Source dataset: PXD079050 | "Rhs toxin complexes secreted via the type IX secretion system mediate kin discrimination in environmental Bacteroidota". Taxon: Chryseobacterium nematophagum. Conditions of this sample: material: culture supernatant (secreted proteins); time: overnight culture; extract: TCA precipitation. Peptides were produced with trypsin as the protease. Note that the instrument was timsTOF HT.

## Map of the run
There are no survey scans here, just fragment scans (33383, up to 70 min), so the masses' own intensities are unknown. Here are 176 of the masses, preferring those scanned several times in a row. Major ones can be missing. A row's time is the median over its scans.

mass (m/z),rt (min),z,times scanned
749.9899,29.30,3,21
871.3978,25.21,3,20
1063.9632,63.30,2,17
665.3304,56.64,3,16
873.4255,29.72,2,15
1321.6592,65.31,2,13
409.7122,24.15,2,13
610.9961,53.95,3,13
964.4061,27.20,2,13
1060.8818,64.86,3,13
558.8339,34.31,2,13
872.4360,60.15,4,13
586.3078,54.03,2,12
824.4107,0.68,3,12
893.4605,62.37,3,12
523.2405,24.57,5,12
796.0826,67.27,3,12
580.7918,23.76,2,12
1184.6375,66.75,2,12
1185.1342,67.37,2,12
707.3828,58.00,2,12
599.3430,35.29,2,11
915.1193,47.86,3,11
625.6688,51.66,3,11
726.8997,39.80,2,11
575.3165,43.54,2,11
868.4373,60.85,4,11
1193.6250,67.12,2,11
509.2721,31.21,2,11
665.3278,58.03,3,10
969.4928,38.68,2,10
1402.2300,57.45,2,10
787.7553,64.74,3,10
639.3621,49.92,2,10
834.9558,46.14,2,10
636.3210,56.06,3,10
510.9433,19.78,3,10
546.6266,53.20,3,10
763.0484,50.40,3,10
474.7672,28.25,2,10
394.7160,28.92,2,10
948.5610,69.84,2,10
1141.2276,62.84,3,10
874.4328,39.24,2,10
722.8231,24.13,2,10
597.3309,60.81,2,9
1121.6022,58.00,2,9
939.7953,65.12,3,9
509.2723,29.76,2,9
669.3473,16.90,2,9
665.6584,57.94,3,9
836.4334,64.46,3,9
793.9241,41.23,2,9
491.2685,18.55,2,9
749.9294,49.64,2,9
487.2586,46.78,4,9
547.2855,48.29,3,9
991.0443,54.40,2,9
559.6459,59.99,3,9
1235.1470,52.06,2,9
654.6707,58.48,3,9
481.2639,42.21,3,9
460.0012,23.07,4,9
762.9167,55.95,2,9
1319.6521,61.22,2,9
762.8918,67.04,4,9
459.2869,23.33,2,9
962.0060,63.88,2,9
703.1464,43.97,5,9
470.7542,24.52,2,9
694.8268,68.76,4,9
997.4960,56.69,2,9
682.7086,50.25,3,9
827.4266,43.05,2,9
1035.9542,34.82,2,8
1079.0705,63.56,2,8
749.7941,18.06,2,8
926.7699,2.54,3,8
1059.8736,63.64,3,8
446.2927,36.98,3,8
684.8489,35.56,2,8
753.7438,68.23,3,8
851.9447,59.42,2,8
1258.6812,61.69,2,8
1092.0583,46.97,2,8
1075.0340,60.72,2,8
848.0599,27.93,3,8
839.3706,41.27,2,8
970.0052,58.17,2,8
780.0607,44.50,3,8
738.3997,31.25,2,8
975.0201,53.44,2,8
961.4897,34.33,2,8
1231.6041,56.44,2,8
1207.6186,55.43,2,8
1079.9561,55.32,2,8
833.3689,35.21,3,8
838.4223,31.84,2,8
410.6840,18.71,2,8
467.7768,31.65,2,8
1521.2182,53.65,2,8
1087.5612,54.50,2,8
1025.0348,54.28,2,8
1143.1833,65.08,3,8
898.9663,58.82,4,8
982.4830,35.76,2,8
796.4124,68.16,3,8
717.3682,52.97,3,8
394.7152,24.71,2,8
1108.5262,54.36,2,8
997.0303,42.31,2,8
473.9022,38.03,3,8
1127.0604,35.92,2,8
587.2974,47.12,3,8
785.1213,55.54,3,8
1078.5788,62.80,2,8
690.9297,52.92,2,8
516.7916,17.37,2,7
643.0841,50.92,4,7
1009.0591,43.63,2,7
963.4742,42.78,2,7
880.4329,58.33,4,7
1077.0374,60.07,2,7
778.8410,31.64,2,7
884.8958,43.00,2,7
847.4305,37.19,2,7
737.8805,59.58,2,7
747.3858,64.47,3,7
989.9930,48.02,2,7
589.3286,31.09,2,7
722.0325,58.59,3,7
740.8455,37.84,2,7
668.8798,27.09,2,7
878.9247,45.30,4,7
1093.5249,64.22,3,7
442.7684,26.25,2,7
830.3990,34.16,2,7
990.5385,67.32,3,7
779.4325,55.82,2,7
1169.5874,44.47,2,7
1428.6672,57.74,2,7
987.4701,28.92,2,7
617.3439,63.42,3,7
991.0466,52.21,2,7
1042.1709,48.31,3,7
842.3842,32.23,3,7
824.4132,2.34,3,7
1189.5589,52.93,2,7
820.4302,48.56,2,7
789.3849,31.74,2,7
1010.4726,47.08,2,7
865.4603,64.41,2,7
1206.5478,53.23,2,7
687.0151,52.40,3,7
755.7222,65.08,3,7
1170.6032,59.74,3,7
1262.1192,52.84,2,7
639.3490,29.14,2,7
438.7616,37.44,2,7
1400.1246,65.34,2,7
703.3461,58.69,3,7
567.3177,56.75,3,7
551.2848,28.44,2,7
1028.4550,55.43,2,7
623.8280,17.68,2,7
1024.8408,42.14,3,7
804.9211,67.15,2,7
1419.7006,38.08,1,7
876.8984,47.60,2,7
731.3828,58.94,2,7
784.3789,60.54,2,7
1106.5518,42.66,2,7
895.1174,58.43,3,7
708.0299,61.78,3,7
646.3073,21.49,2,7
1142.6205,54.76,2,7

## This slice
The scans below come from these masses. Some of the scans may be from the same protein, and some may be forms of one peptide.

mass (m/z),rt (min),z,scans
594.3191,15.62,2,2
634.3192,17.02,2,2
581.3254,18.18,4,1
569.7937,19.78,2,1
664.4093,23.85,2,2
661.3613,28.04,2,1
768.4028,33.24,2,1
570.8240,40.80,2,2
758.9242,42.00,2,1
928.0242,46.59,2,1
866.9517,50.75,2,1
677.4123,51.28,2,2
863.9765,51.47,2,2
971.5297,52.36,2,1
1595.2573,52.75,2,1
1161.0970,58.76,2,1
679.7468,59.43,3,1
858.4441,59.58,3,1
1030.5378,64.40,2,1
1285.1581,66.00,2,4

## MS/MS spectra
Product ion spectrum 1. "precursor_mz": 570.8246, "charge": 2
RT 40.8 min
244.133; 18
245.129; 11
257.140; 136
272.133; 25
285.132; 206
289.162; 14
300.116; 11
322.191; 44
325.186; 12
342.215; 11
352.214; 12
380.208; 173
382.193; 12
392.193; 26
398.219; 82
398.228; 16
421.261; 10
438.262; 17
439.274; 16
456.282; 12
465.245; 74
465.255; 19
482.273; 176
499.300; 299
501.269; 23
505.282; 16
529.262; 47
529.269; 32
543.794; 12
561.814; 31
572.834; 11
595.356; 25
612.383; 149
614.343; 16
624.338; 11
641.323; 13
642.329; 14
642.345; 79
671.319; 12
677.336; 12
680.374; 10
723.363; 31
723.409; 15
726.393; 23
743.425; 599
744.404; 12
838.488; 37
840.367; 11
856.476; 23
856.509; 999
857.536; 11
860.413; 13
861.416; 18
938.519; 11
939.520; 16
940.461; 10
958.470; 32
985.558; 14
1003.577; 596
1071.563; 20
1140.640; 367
Proposed peptide: HFIMLPLNR (99%)
Source protein: Arginine decarboxylase (D1631_07150, A0A3M7THP4)
Assignments: [(257.140, "a2"), (272.133, "y2-NH3"), (285.132, "b2"), (289.162, "y2"), (325.186, "int PLN"), (380.208, "b3-H2O"), (398.219, "b3"), (482.273, "y4-NH3"), (499.300, "y4"), (501.269, "a4"), (505.282, "int FIML"), (529.262, "b4"), (561.814, "prec-H2O^2+"), (595.356, "y5-NH3"), (612.383, "y5"), (624.338, "b5-H2O"), (642.345, "b5"), (726.393, "y6-NH3"), (743.425, "y6"), (856.509, "y7"), (1003.577, "y8"), (1140.640, "prec")]

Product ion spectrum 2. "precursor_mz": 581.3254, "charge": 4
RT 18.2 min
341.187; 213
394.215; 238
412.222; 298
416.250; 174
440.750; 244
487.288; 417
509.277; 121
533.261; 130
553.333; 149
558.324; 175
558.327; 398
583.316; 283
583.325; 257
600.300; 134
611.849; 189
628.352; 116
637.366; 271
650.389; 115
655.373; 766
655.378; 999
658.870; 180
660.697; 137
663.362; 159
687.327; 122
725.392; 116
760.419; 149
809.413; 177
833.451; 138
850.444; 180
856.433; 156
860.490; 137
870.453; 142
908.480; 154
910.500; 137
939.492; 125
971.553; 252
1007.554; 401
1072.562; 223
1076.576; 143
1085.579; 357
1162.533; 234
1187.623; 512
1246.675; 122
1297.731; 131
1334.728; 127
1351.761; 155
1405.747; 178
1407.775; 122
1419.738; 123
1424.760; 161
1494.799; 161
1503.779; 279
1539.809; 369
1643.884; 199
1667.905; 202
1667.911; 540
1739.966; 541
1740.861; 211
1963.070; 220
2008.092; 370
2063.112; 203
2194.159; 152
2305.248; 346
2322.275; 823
Proposed peptide: KDNPKPEVVKSETSKPAATAPK (99%)
Source protein: PASTA domain-containing protein (D1632_05105, A0A3M7LE94)
Assignments: [(412.222, "int PAATA"), (416.250, "y4"), (487.288, "y5"), (553.333, "int PEVVK"), (558.324, "y6"), (583.316, "b5"), (611.849, "b11^2+"), (637.366, "y7-H2O"), (650.389, "int PKPEVV"), (655.378, "y7"), (809.413, "b7"), (908.480, "b8"), (971.553, "y10"), (1007.554, "b9"), (1187.623, "y12"), (1297.731, "y13-H2O"), (1539.809, "b14"), (1667.905, "b15"), (1739.966, "y17"), (2008.092, "b19"), (2194.159, "y21"), (2322.275, "prec")]

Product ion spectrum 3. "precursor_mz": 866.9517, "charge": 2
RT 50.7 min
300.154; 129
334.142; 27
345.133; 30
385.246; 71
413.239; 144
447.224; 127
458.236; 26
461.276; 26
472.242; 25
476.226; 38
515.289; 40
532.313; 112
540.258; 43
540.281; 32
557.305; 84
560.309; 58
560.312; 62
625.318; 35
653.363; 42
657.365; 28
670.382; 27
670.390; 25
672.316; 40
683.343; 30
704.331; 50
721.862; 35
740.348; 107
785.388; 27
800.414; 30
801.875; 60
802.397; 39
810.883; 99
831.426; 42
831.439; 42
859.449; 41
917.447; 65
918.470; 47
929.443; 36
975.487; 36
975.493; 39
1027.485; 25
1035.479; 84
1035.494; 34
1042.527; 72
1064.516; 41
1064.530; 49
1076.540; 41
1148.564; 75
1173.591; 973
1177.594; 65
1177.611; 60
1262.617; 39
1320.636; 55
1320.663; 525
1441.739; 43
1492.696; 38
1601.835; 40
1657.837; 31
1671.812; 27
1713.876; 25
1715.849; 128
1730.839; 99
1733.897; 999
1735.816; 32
Proposed peptide: EGLFLEGQAIYLHDK (60%) / none of these (40%)
Source protein: a variant or close relative of T9SS C-terminal target domain-containing protein (D1632_04965, A0A3M7LFJ5), if the peptide is right
Assignments: [(300.154, "b3"), (447.224, "b4"), (461.276, "int AIYL"), (532.313, "a5"), (560.309, "b5"), (785.388, "b14-NH3^2+"), (1173.591, "y10")]

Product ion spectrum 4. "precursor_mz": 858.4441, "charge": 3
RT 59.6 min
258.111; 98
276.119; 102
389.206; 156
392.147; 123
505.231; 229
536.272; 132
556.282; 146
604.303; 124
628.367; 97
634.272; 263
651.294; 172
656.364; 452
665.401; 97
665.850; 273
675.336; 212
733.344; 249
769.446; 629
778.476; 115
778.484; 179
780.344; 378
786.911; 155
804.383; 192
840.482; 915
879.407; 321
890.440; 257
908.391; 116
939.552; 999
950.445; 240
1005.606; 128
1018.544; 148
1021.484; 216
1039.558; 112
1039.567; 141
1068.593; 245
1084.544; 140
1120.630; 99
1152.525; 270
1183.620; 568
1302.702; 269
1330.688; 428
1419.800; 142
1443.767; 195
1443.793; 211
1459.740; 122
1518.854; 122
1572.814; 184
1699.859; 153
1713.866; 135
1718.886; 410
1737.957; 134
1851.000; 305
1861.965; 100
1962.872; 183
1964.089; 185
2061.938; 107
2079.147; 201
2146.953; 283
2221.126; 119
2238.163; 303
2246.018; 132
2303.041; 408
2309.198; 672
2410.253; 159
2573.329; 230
Proposed peptide: YTAC[+57.0215]NINAFVLDADQVINIYKK (99%)
Source protein: DUF493 domain-containing protein (D1631_12670, A0A3M7THG5)
Assignments: [(665.401, "y5"), (778.484, "y6"), (908.391, "b8"), (1005.606, "y8"), (1039.567, "y18^2+"), (1120.630, "y9"), (1419.800, "y12"), (1518.854, "y13"), (1851.000, "y16"), (1964.089, "y17"), (2221.126, "y19-NH3"), (2238.163, "y19"), (2309.198, "y20"), (2410.253, "y21")]

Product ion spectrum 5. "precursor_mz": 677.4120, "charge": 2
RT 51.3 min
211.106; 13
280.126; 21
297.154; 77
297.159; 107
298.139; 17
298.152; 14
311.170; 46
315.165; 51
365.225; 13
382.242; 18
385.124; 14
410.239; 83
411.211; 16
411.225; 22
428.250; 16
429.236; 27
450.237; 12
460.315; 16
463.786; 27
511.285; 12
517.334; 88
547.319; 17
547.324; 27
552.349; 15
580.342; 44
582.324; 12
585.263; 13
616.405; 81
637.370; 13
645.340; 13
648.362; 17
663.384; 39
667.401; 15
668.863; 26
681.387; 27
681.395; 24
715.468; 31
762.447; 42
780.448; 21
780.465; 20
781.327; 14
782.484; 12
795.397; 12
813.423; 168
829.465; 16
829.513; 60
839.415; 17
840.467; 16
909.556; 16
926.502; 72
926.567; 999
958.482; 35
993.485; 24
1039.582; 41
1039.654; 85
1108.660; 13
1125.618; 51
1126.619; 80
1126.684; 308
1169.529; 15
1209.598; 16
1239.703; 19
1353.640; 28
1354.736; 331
Proposed peptide: NISIPNVVGLTVK (99%)
Source protein: PASTA domain-containing protein (D1632_05105, A0A3M7LE94)
Assignments: [(211.106, "b2-NH3"), (297.154, "b3-H2O"), (298.139, "b3-NH3"), (311.170, "int PNV"), (315.165, "b3"), (410.239, "b4-H2O"), (411.225, "b4-NH3"), (428.250, "b4"), (460.315, "y4"), (463.786, "y9^2+"), (517.334, "y5"), (580.342, "int PNVVGL"), (616.405, "y6"), (715.468, "y7"), (829.513, "y8"), (926.567, "y9"), (1039.654, "y10"), (1108.660, "y11-H2O"), (1126.684, "y11")]

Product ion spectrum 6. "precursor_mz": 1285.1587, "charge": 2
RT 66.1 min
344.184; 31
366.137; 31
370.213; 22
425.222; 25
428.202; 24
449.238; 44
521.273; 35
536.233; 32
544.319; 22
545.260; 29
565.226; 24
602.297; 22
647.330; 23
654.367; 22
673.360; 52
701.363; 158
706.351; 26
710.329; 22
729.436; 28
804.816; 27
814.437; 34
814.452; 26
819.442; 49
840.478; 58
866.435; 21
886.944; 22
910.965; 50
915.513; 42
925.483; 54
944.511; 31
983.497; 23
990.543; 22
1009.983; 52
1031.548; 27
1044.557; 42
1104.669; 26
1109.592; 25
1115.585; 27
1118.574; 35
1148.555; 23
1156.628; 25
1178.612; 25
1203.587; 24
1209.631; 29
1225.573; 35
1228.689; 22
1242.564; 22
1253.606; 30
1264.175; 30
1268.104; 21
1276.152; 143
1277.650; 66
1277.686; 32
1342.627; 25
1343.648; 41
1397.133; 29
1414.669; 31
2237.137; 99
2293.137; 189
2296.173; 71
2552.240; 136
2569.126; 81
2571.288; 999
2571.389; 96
Proposed peptide: YLGPNGVLQTLATGSYDIWANTSK (90%)
Source protein: T9SS C-terminal target domain-containing protein (D1632_04965, A0A3M7LFJ5)
Assignments: [(449.238, "y4"), (602.297, "b6"), (701.363, "b7"), (706.351, "y6"), (814.452, "b8"), (819.442, "y7"), (925.483, "b9-NH3"), (1118.574, "y21^2+"), (1156.628, "b11"), (1276.152, "prec-H2O^2+"), (1342.627, "y12"), (2293.137, "y22")]

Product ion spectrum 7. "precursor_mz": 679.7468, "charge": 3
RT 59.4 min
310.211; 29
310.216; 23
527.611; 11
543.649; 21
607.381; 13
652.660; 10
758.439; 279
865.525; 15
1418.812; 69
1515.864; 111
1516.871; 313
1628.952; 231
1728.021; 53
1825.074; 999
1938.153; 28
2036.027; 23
Proposed peptide: VLPVIPPELRPLVPLDGGR (90%)
Source protein: DNA-directed RNA polymerase subunit beta' (rpoC, A0A3M7L5P4)
Assignments: [(310.211, "b3"), (758.439, "y14^2+"), (1418.812, "y13"), (1515.864, "y14"), (1628.952, "y15"), (1728.021, "y16"), (1825.074, "y17"), (1938.153, "y18")]

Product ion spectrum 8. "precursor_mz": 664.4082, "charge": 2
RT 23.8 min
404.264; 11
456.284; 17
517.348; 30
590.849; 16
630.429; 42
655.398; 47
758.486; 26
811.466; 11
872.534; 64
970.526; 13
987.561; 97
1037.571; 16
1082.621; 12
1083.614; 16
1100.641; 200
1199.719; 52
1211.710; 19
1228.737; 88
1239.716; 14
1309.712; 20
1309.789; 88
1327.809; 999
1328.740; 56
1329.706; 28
Proposed peptide: VKIDNQIITRK (99%)
Source protein: T9SS C-terminal target domain-containing protein (D1632_04965, A0A3M7LFJ5)
Assignments: [(404.264, "y3"), (456.284, "b4"), (517.348, "y4"), (630.429, "y5"), (655.398, "prec-H2O^2+"), (758.486, "y6"), (811.466, "b7"), (872.534, "y7"), (970.526, "y8-NH3"), (987.561, "y8"), (1082.621, "y9-H2O"), (1083.614, "y9-NH3"), (1100.641, "y9"), (1211.710, "y10-NH3"), (1228.737, "y10"), (1327.809, "prec")]

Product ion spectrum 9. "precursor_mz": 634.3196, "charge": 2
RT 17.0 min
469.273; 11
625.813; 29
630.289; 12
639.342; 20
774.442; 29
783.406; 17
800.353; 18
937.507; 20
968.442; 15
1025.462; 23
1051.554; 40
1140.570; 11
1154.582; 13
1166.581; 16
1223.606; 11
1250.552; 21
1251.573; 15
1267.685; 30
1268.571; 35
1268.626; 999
Proposed peptide: TDNYDDIKKR (90%)
Source protein: Response regulator (D1631_15670, A0A3M7TI96)
Assignments: [(625.813, "prec-NH3^2+"), (774.442, "y6"), (937.507, "y7"), (1051.554, "y8"), (1166.581, "y9")]

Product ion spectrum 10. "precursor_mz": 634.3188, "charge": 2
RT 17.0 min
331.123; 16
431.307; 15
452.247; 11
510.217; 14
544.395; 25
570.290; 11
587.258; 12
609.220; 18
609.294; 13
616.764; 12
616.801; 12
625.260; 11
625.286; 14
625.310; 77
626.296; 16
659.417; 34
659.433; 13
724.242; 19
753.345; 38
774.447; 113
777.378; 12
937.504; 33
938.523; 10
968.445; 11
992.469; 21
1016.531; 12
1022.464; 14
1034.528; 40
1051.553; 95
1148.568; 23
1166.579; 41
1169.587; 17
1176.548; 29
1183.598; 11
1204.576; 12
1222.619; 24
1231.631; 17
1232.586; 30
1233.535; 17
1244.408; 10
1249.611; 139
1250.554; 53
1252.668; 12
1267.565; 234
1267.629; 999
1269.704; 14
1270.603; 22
Same precursor as scan 9 and at about the same time. Recurring here: scan 9's y6, y7, y8 and y9.
Proposed peptide: TDNYDDIKKR (99%)
Source protein: Response regulator (D1631_15670, A0A3M7TI96)
Assignments: [(331.123, "b3"), (431.307, "y3"), (544.395, "y4"), (609.220, "b5"), (625.310, "prec-H2O^2+"), (659.417, "y5"), (724.242, "b6"), (774.447, "y6"), (937.504, "y7"), (1034.528, "y8-NH3"), (1051.553, "y8"), (1148.568, "y9-H2O"), (1166.579, "y9"), (1267.629, "prec")]

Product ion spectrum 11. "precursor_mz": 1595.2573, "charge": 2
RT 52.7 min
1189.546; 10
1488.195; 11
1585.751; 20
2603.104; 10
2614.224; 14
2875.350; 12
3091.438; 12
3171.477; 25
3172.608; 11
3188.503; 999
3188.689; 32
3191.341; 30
Proposed peptide: LTTPYGTFNTQ[+0.9840]AIIYTQGASQAYDAYDSK (15%) / LTTPYGTFNTQAIIYTQ[+0.9840]GASQAYDAYDSK (15%) / LTTPYGTFNTQAIIYTQGASQ[+0.9840]AYDAYDSK (15%) / LTTPYGTFN[+0.9840]TQAIIYTQGASQAYDAYDSK (10%) / none of these (45%)
Localization is not certain.
Source protein: T9SS C-terminal target domain-containing protein (D1632_04965, A0A3M7LFJ5), if the peptide is right
Assignments (best match): [(1488.195, "y27^2+"), (2614.224, "y24")]

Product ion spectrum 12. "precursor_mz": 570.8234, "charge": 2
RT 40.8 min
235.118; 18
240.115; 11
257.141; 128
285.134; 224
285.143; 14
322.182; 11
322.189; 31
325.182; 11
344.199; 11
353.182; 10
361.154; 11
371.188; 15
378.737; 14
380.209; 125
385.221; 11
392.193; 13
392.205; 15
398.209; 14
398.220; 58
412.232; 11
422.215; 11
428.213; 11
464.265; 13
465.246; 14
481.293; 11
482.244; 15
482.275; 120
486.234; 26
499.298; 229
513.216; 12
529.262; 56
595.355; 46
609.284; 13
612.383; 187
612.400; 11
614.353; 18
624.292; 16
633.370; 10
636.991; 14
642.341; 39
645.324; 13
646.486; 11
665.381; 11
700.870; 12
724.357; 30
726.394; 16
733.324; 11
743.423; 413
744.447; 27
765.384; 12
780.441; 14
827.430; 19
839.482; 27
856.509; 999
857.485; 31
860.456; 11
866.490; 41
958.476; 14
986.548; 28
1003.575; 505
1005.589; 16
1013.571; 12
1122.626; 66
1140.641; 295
Same precursor as scan 1 and at about the same time. The peaks in common include scan 1's b3, b4, b5, y4, y5, y6, y7 and y8.
Proposed peptide: HFIMLPLNR (99%)
Source protein: Arginine decarboxylase (D1631_07150, A0A3M7THP4)
Assignments: [(257.141, "a2"), (285.134, "b2"), (380.209, "b3-H2O"), (385.221, "y3-NH3"), (398.220, "b3"), (482.275, "y4-NH3"), (499.298, "y4"), (529.262, "b4"), (595.355, "y5-NH3"), (612.383, "y5"), (642.341, "b5"), (726.394, "y6-NH3"), (743.423, "y6"), (839.482, "y7-NH3"), (856.509, "y7"), (986.548, "y8-NH3"), (1003.575, "y8"), (1140.641, "prec")]

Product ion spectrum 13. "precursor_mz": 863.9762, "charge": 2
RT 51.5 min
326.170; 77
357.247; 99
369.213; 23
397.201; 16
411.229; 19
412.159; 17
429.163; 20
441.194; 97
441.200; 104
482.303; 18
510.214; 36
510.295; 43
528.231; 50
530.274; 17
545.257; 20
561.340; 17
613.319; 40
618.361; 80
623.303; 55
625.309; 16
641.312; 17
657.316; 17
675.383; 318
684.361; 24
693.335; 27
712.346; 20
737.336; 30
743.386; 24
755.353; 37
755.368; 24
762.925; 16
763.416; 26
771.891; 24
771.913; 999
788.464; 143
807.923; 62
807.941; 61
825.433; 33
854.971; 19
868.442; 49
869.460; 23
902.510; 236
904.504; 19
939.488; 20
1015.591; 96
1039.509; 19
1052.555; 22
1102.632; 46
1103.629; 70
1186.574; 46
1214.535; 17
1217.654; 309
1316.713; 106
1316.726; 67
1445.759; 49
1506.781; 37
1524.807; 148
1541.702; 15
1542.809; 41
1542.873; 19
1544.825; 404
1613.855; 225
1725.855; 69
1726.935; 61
Proposed peptide: IAPEVDSLNIGGGFPIK (99%)
Source protein: Arginine decarboxylase (D1631_07150, A0A3M7THP4)
Assignments: [(326.170, "int PEV"), (357.247, "y3"), (411.229, "b4"), (441.200, "int PEVD"), (510.295, "b5"), (528.231, "int PEVDS"), (561.340, "y5"), (618.361, "y6"), (625.309, "b6"), (641.312, "int PEVDSL"), (675.383, "y7"), (684.361, "a7"), (712.346, "b7"), (771.913, "y15^2+"), (788.464, "y8"), (825.433, "b8"), (854.971, "prec-H2O^2+"), (902.510, "y9"), (939.488, "b9"), (1015.591, "y10"), (1052.555, "b10"), (1102.632, "y11"), (1217.654, "y12"), (1316.726, "y13"), (1445.759, "y14"), (1524.807, "y15-H2O"), (1542.809, "y15"), (1613.855, "y16"), (1726.935, "prec")]

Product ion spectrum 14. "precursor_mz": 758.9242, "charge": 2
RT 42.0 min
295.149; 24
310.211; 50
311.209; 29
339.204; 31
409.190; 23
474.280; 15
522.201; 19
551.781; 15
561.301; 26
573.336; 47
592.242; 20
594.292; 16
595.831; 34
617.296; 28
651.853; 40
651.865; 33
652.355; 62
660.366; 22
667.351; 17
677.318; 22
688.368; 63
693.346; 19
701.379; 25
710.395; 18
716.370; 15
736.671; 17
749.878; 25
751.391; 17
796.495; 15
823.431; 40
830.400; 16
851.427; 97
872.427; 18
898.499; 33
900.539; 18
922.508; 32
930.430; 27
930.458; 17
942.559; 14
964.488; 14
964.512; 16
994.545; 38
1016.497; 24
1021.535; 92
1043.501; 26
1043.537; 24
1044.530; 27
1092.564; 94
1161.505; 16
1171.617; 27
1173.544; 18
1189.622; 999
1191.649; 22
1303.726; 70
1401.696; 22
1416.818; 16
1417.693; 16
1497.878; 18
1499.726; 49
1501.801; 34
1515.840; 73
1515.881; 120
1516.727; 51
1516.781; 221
Proposed peptide: ITIPAGIYDGQQIK (99%)
Source protein: J domain-containing protein (D1632_07430, A0A3M7LBM2)
Assignments: [(310.211, "b3-H2O"), (339.204, "int IPAG"), (573.336, "y5"), (617.296, "int PAGIYD"), (651.853, "y12^2+"), (652.355, "y12^2+ iso1"), (688.368, "y6"), (851.427, "y7"), (964.512, "y8"), (1021.535, "y9"), (1092.564, "y10"), (1171.617, "y11-H2O"), (1189.622, "y11")]

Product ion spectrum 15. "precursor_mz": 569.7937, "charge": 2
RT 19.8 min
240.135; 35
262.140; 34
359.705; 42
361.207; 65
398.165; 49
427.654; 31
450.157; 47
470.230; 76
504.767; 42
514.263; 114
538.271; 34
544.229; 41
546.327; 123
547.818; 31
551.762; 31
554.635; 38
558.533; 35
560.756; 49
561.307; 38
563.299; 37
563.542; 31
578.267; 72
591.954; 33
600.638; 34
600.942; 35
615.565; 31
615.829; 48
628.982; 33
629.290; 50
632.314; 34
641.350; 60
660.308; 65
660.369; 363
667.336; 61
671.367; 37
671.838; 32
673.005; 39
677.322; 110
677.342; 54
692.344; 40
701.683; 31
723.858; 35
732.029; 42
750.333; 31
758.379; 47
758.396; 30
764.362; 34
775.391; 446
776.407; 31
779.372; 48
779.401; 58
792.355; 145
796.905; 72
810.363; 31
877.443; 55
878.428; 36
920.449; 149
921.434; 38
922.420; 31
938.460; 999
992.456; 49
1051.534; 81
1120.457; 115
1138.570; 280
Proposed peptide: SLYDNGKVDK (99%)
Source protein: Arginine decarboxylase (D1631_07150, A0A3M7THP4)
Assignments: [(262.140, "y2"), (361.207, "y3"), (546.327, "y5"), (660.369, "y6"), (758.379, "y7-NH3"), (775.391, "y7"), (877.443, "b8"), (920.449, "y8-H2O"), (921.434, "y8-NH3"), (938.460, "y8"), (992.456, "b9"), (1051.534, "y9"), (1138.570, "prec")]

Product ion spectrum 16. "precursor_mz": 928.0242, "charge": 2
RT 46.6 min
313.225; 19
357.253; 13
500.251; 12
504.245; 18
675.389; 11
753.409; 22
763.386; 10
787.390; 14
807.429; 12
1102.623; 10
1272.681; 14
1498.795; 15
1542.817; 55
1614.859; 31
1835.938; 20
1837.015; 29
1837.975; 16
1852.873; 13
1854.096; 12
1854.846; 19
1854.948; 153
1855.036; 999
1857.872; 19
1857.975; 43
Relative to scan 13, the neutral mass is about 128.10 Da heavier. The peaks in common include that scan's y3, y7, y11 and y15. Moved by the same mass: that scan's b6 to 753.409 (b7 here).
Proposed peptide: KIAPEVDSLNIGGGFPIK (90%)
Source protein: Arginine decarboxylase (D1631_07150, A0A3M7THP4)
Assignments: [(313.225, "b3"), (357.253, "y3"), (675.389, "y7"), (753.409, "b7"), (763.386, "y15-NH3^2+"), (807.429, "y16^2+"), (1102.623, "y11"), (1498.795, "b15"), (1542.817, "y15"), (1855.036, "prec")]

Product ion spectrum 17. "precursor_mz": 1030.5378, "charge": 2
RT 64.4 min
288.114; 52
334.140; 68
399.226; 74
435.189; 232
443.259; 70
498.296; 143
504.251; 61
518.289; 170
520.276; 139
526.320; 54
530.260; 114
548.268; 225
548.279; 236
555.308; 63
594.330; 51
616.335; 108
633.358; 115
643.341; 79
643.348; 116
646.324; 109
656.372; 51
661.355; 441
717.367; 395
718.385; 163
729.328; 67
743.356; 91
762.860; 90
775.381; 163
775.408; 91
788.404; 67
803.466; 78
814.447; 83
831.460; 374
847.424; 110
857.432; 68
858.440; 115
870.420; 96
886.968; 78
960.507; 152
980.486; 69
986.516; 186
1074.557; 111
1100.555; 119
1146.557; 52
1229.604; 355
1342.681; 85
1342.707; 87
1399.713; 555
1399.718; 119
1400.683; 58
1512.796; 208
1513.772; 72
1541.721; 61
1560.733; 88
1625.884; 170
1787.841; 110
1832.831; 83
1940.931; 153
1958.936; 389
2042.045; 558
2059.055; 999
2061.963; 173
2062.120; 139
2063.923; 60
Proposed peptide: TDAFLLGLENPIEETLER (99%)
Source protein: Isocitrate lyase/phosphoenolpyruvate mutase family protein (D1632_09520, A0A3M7LBV3)
Assignments: [(288.114, "b3"), (334.140, "int DAF"), (435.189, "b4"), (518.289, "y4"), (520.276, "a5"), (530.260, "b5-H2O"), (548.268, "b5"), (633.358, "a6"), (643.348, "b6-H2O"), (661.355, "b6"), (718.385, "b7"), (803.466, "a8"), (831.460, "b8"), (886.968, "y15^2+"), (960.507, "b9"), (986.516, "y8"), (1074.557, "b10"), (1100.555, "y9"), (1229.604, "y10"), (1342.681, "y11"), (1399.713, "y12"), (1512.796, "y13"), (1625.884, "y14")]

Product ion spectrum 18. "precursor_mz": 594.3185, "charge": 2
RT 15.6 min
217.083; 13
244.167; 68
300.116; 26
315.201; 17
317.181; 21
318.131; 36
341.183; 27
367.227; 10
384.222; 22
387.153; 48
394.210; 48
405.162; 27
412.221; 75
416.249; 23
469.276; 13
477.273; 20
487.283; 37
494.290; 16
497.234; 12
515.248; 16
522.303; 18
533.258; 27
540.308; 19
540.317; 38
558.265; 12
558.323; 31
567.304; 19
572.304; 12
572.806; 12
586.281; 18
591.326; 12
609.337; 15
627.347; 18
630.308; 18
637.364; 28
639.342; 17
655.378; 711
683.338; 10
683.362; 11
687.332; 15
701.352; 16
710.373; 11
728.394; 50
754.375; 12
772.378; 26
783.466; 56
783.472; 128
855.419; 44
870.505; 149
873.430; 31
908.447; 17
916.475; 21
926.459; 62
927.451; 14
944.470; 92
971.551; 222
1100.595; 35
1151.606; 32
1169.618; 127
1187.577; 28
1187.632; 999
Compared with scan 2, this peptide measures about 1134.65 Da lighter. Shared peaks include scan 2's y4, y5, y6, y7 and y10. Moved by the same mass: scan 2's b14 to 405.162 (b4 here), b15 to 533.258 (b5 here), b19 to 873.430 (b9 here).
Proposed peptide: SETSKPAATAPK (99%)
Source protein: PASTA domain-containing protein (D1632_05105, A0A3M7LE94)
Assignments: [(217.083, "b2"), (244.167, "y2"), (300.116, "b3-H2O"), (315.201, "y3"), (317.181, "int TSK"), (318.131, "b3"), (341.183, "int PAAT"), (384.222, "int SKPA"), (387.153, "b4-H2O"), (405.162, "b4"), (412.221, "int PAATA"), (416.249, "y4"), (469.276, "y5-H2O"), (477.273, "y10-H2O^2+"), (487.283, "y5"), (515.248, "b5-H2O"), (533.258, "b5"), (540.317, "y6-H2O"), (558.323, "y6"), (630.308, "b6"), (637.364, "y7-H2O"), (655.378, "y7"), (683.338, "b7-H2O"), (701.352, "b7"), (754.375, "b8-H2O"), (772.378, "b8"), (783.472, "y8"), (855.419, "b9-H2O"), (870.505, "y9"), (873.430, "b9"), (916.475, "a10"), (926.459, "b10-H2O"), (927.451, "b10-NH3"), (944.470, "b10"), (971.551, "y10"), (1100.595, "y11"), (1187.632, "prec")]

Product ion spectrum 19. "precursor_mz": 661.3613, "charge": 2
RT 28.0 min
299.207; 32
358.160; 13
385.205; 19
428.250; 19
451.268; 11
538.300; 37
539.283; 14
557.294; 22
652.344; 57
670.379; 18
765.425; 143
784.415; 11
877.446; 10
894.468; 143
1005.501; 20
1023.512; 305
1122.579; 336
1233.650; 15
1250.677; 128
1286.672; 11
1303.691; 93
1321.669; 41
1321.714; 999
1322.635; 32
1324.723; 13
Proposed peptide: AKVEELNSIYR (99%)
Source protein: PASTA domain-containing protein (D1632_05105, A0A3M7LE94)
Assignments: [(299.207, "b3"), (358.160, "int VEE"), (428.250, "b4"), (451.268, "y3"), (538.300, "y4"), (539.283, "b5-H2O"), (557.294, "b5"), (652.344, "y5"), (670.379, "b6"), (765.425, "y6"), (784.415, "b7"), (877.446, "y7-NH3"), (894.468, "y7"), (1005.501, "y8-H2O"), (1023.512, "y8"), (1122.579, "y9"), (1233.650, "y10-NH3"), (1250.677, "y10"), (1321.714, "prec")]

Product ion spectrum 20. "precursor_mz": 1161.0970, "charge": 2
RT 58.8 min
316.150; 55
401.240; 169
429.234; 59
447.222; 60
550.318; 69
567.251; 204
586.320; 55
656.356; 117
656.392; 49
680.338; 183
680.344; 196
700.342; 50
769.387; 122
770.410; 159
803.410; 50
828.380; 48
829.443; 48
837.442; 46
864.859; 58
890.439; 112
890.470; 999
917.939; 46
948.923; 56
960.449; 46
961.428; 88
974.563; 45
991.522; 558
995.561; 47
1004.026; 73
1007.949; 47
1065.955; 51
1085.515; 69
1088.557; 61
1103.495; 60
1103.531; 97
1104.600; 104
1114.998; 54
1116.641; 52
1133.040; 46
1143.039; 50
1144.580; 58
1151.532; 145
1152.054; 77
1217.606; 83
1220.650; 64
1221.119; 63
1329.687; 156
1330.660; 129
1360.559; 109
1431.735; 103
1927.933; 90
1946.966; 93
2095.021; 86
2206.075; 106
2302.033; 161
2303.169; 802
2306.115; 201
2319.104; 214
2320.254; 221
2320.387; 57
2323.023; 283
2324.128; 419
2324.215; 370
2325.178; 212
Proposed peptide: ISDLINNGFENITPILDNYR (99%)
Source protein: Arginine decarboxylase (D1631_07150, A0A3M7THP4)
Assignments: [(316.150, "b3"), (401.240, "a4"), (429.234, "b4"), (567.251, "y4"), (656.356, "b6"), (680.338, "y5"), (770.410, "b7"), (890.439, "y15^2+"), (890.470, "y7"), (991.522, "y8"), (1085.515, "b10-H2O"), (1103.531, "b10"), (1104.600, "y9"), (1329.687, "y11-H2O"), (1330.660, "b12")]

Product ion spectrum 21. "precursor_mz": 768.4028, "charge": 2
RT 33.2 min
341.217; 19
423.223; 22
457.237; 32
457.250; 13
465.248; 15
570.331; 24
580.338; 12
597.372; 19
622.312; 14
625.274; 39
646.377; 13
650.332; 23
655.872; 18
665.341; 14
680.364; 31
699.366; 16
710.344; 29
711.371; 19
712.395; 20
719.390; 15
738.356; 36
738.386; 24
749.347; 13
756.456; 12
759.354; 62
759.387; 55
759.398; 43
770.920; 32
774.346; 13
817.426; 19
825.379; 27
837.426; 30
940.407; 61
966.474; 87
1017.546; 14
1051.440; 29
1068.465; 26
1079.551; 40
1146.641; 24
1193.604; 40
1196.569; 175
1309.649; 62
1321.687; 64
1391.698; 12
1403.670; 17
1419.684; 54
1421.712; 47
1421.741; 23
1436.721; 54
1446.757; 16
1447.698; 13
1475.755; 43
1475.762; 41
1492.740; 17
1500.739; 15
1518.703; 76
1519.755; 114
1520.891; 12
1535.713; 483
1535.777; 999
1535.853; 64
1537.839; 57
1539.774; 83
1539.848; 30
Proposed peptide: VDKNIEVIC[+57.0215]NGFK (99%)
Source protein: Arginine decarboxylase (D1631_07150, A0A3M7THP4)
Assignments: [(457.237, "b4"), (465.248, "y4"), (570.331, "b5"), (625.274, "y5"), (699.366, "b6"), (710.344, "y12-NH3^2+"), (738.356, "y6"), (759.398, "prec-H2O^2+"), (837.426, "y7"), (966.474, "y8"), (1079.551, "y9"), (1193.604, "y10"), (1321.687, "y11"), (1419.684, "y12-NH3"), (1436.721, "y12"), (1535.777, "prec")]

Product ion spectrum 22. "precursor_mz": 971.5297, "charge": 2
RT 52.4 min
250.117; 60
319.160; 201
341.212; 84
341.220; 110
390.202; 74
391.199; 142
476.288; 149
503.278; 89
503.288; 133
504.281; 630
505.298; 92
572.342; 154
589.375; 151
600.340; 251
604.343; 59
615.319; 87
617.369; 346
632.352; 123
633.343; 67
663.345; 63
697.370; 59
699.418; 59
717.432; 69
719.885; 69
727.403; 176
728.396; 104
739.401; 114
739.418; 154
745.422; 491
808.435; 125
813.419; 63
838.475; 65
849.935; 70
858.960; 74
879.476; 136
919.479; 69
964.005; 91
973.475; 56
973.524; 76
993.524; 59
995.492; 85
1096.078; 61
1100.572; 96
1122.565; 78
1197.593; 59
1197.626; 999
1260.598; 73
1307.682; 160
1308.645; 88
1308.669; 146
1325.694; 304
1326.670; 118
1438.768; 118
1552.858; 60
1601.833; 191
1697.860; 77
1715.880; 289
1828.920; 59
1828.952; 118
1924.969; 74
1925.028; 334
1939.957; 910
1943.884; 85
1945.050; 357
Proposed peptide: unassigned
Several fragments fit a peptide of similar m/z: LLNYIQPDFVHVLANGK [z=2] - b3 341.220, b4 504.281, b5 617.369, b6 745.422, b13 1552.858

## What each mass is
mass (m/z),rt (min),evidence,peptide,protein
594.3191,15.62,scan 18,SETSKPAATAPK,PASTA domain-containing protein (A0A3M7LE94)
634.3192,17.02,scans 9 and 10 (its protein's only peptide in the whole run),TDNYDDIKKR,Response regulator (A0A3M7TI96) (rests on one peptide)
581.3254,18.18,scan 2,KDNPKPEVVKSETSKPAATAPK,PASTA domain-containing protein (A0A3M7LE94)
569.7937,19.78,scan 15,SLYDNGKVDK,Arginine decarboxylase (A0A3M7THP4)
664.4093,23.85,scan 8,VKIDNQIITRK,T9SS C-terminal target domain-containing protein (A0A3M7LFJ5)
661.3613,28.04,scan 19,AKVEELNSIYR,PASTA domain-containing protein (A0A3M7LE94)
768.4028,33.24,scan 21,VDKNIEVIC[+57.0215]NGFK,Arginine decarboxylase (A0A3M7THP4)
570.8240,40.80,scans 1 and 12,HFIMLPLNR,Arginine decarboxylase (A0A3M7THP4)
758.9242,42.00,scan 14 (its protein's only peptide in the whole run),ITIPAGIYDGQQIK,J domain-containing protein (A0A3M7LBM2) (rests on one peptide)
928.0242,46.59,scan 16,KIAPEVDSLNIGGGFPIK,Arginine decarboxylase (A0A3M7THP4)
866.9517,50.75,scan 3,EGLFLEGQAIYLHDK (uncertain),"a variant or close relative of T9SS C-terminal target domain-containing protein (A0A3M7LFJ5), if the peptide is right"
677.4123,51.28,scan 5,NISIPNVVGLTVK,PASTA domain-containing protein (A0A3M7LE94)
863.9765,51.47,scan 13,IAPEVDSLNIGGGFPIK,Arginine decarboxylase (A0A3M7THP4)
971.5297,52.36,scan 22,unknown,-
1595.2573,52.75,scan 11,LTTPYGTFNTQ[+0.9840]AIIYTQGASQAYDAYDSK (only a guess),"T9SS C-terminal target domain-containing protein (A0A3M7LFJ5), if the peptide is right"
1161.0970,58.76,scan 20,ISDLINNGFENITPILDNYR,Arginine decarboxylase (A0A3M7THP4)
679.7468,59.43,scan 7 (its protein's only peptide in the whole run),VLPVIPPELRPLVPLDGGR,rpoC (rests on one peptide)
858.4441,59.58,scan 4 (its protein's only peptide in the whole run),YTAC[+57.0215]NINAFVLDADQVINIYKK,DUF493 domain-containing protein (A0A3M7THG5) (rests on one peptide)
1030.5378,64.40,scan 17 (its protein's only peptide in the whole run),TDAFLLGLENPIEETLER,Isocitrate lyase/phosphoenolpyruvate mutase family protein (A0A3M7LBV3) (rests on one peptide)
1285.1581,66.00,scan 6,YLGPNGVLQTLATGSYDIWANTSK,T9SS C-terminal target domain-containing protein (A0A3M7LFJ5)

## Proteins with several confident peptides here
- Scans 1, 12, 13, 15, 16, 20 and 21: 6 peptides of Arginine decarboxylase (D1631_07150, A0A3M7THP4). These scans cover residues 115-134, 142-161, 251-268 and 353-361 of its 464 residues.
- Scans 2, 5, 18 and 19: 4 peptides of PASTA domain-containing protein (D1632_05105, A0A3M7LE94). These scans cover residues 182-194, 254-264 and 301-322 of its 358 residues.
- Scans 6 and 8: 2 peptides of T9SS C-terminal target domain-containing protein (D1632_04965, A0A3M7LFJ5). These scans cover residues 166-189 and 793-803 of its 806 residues. Scans 3 and 11 may belong here too.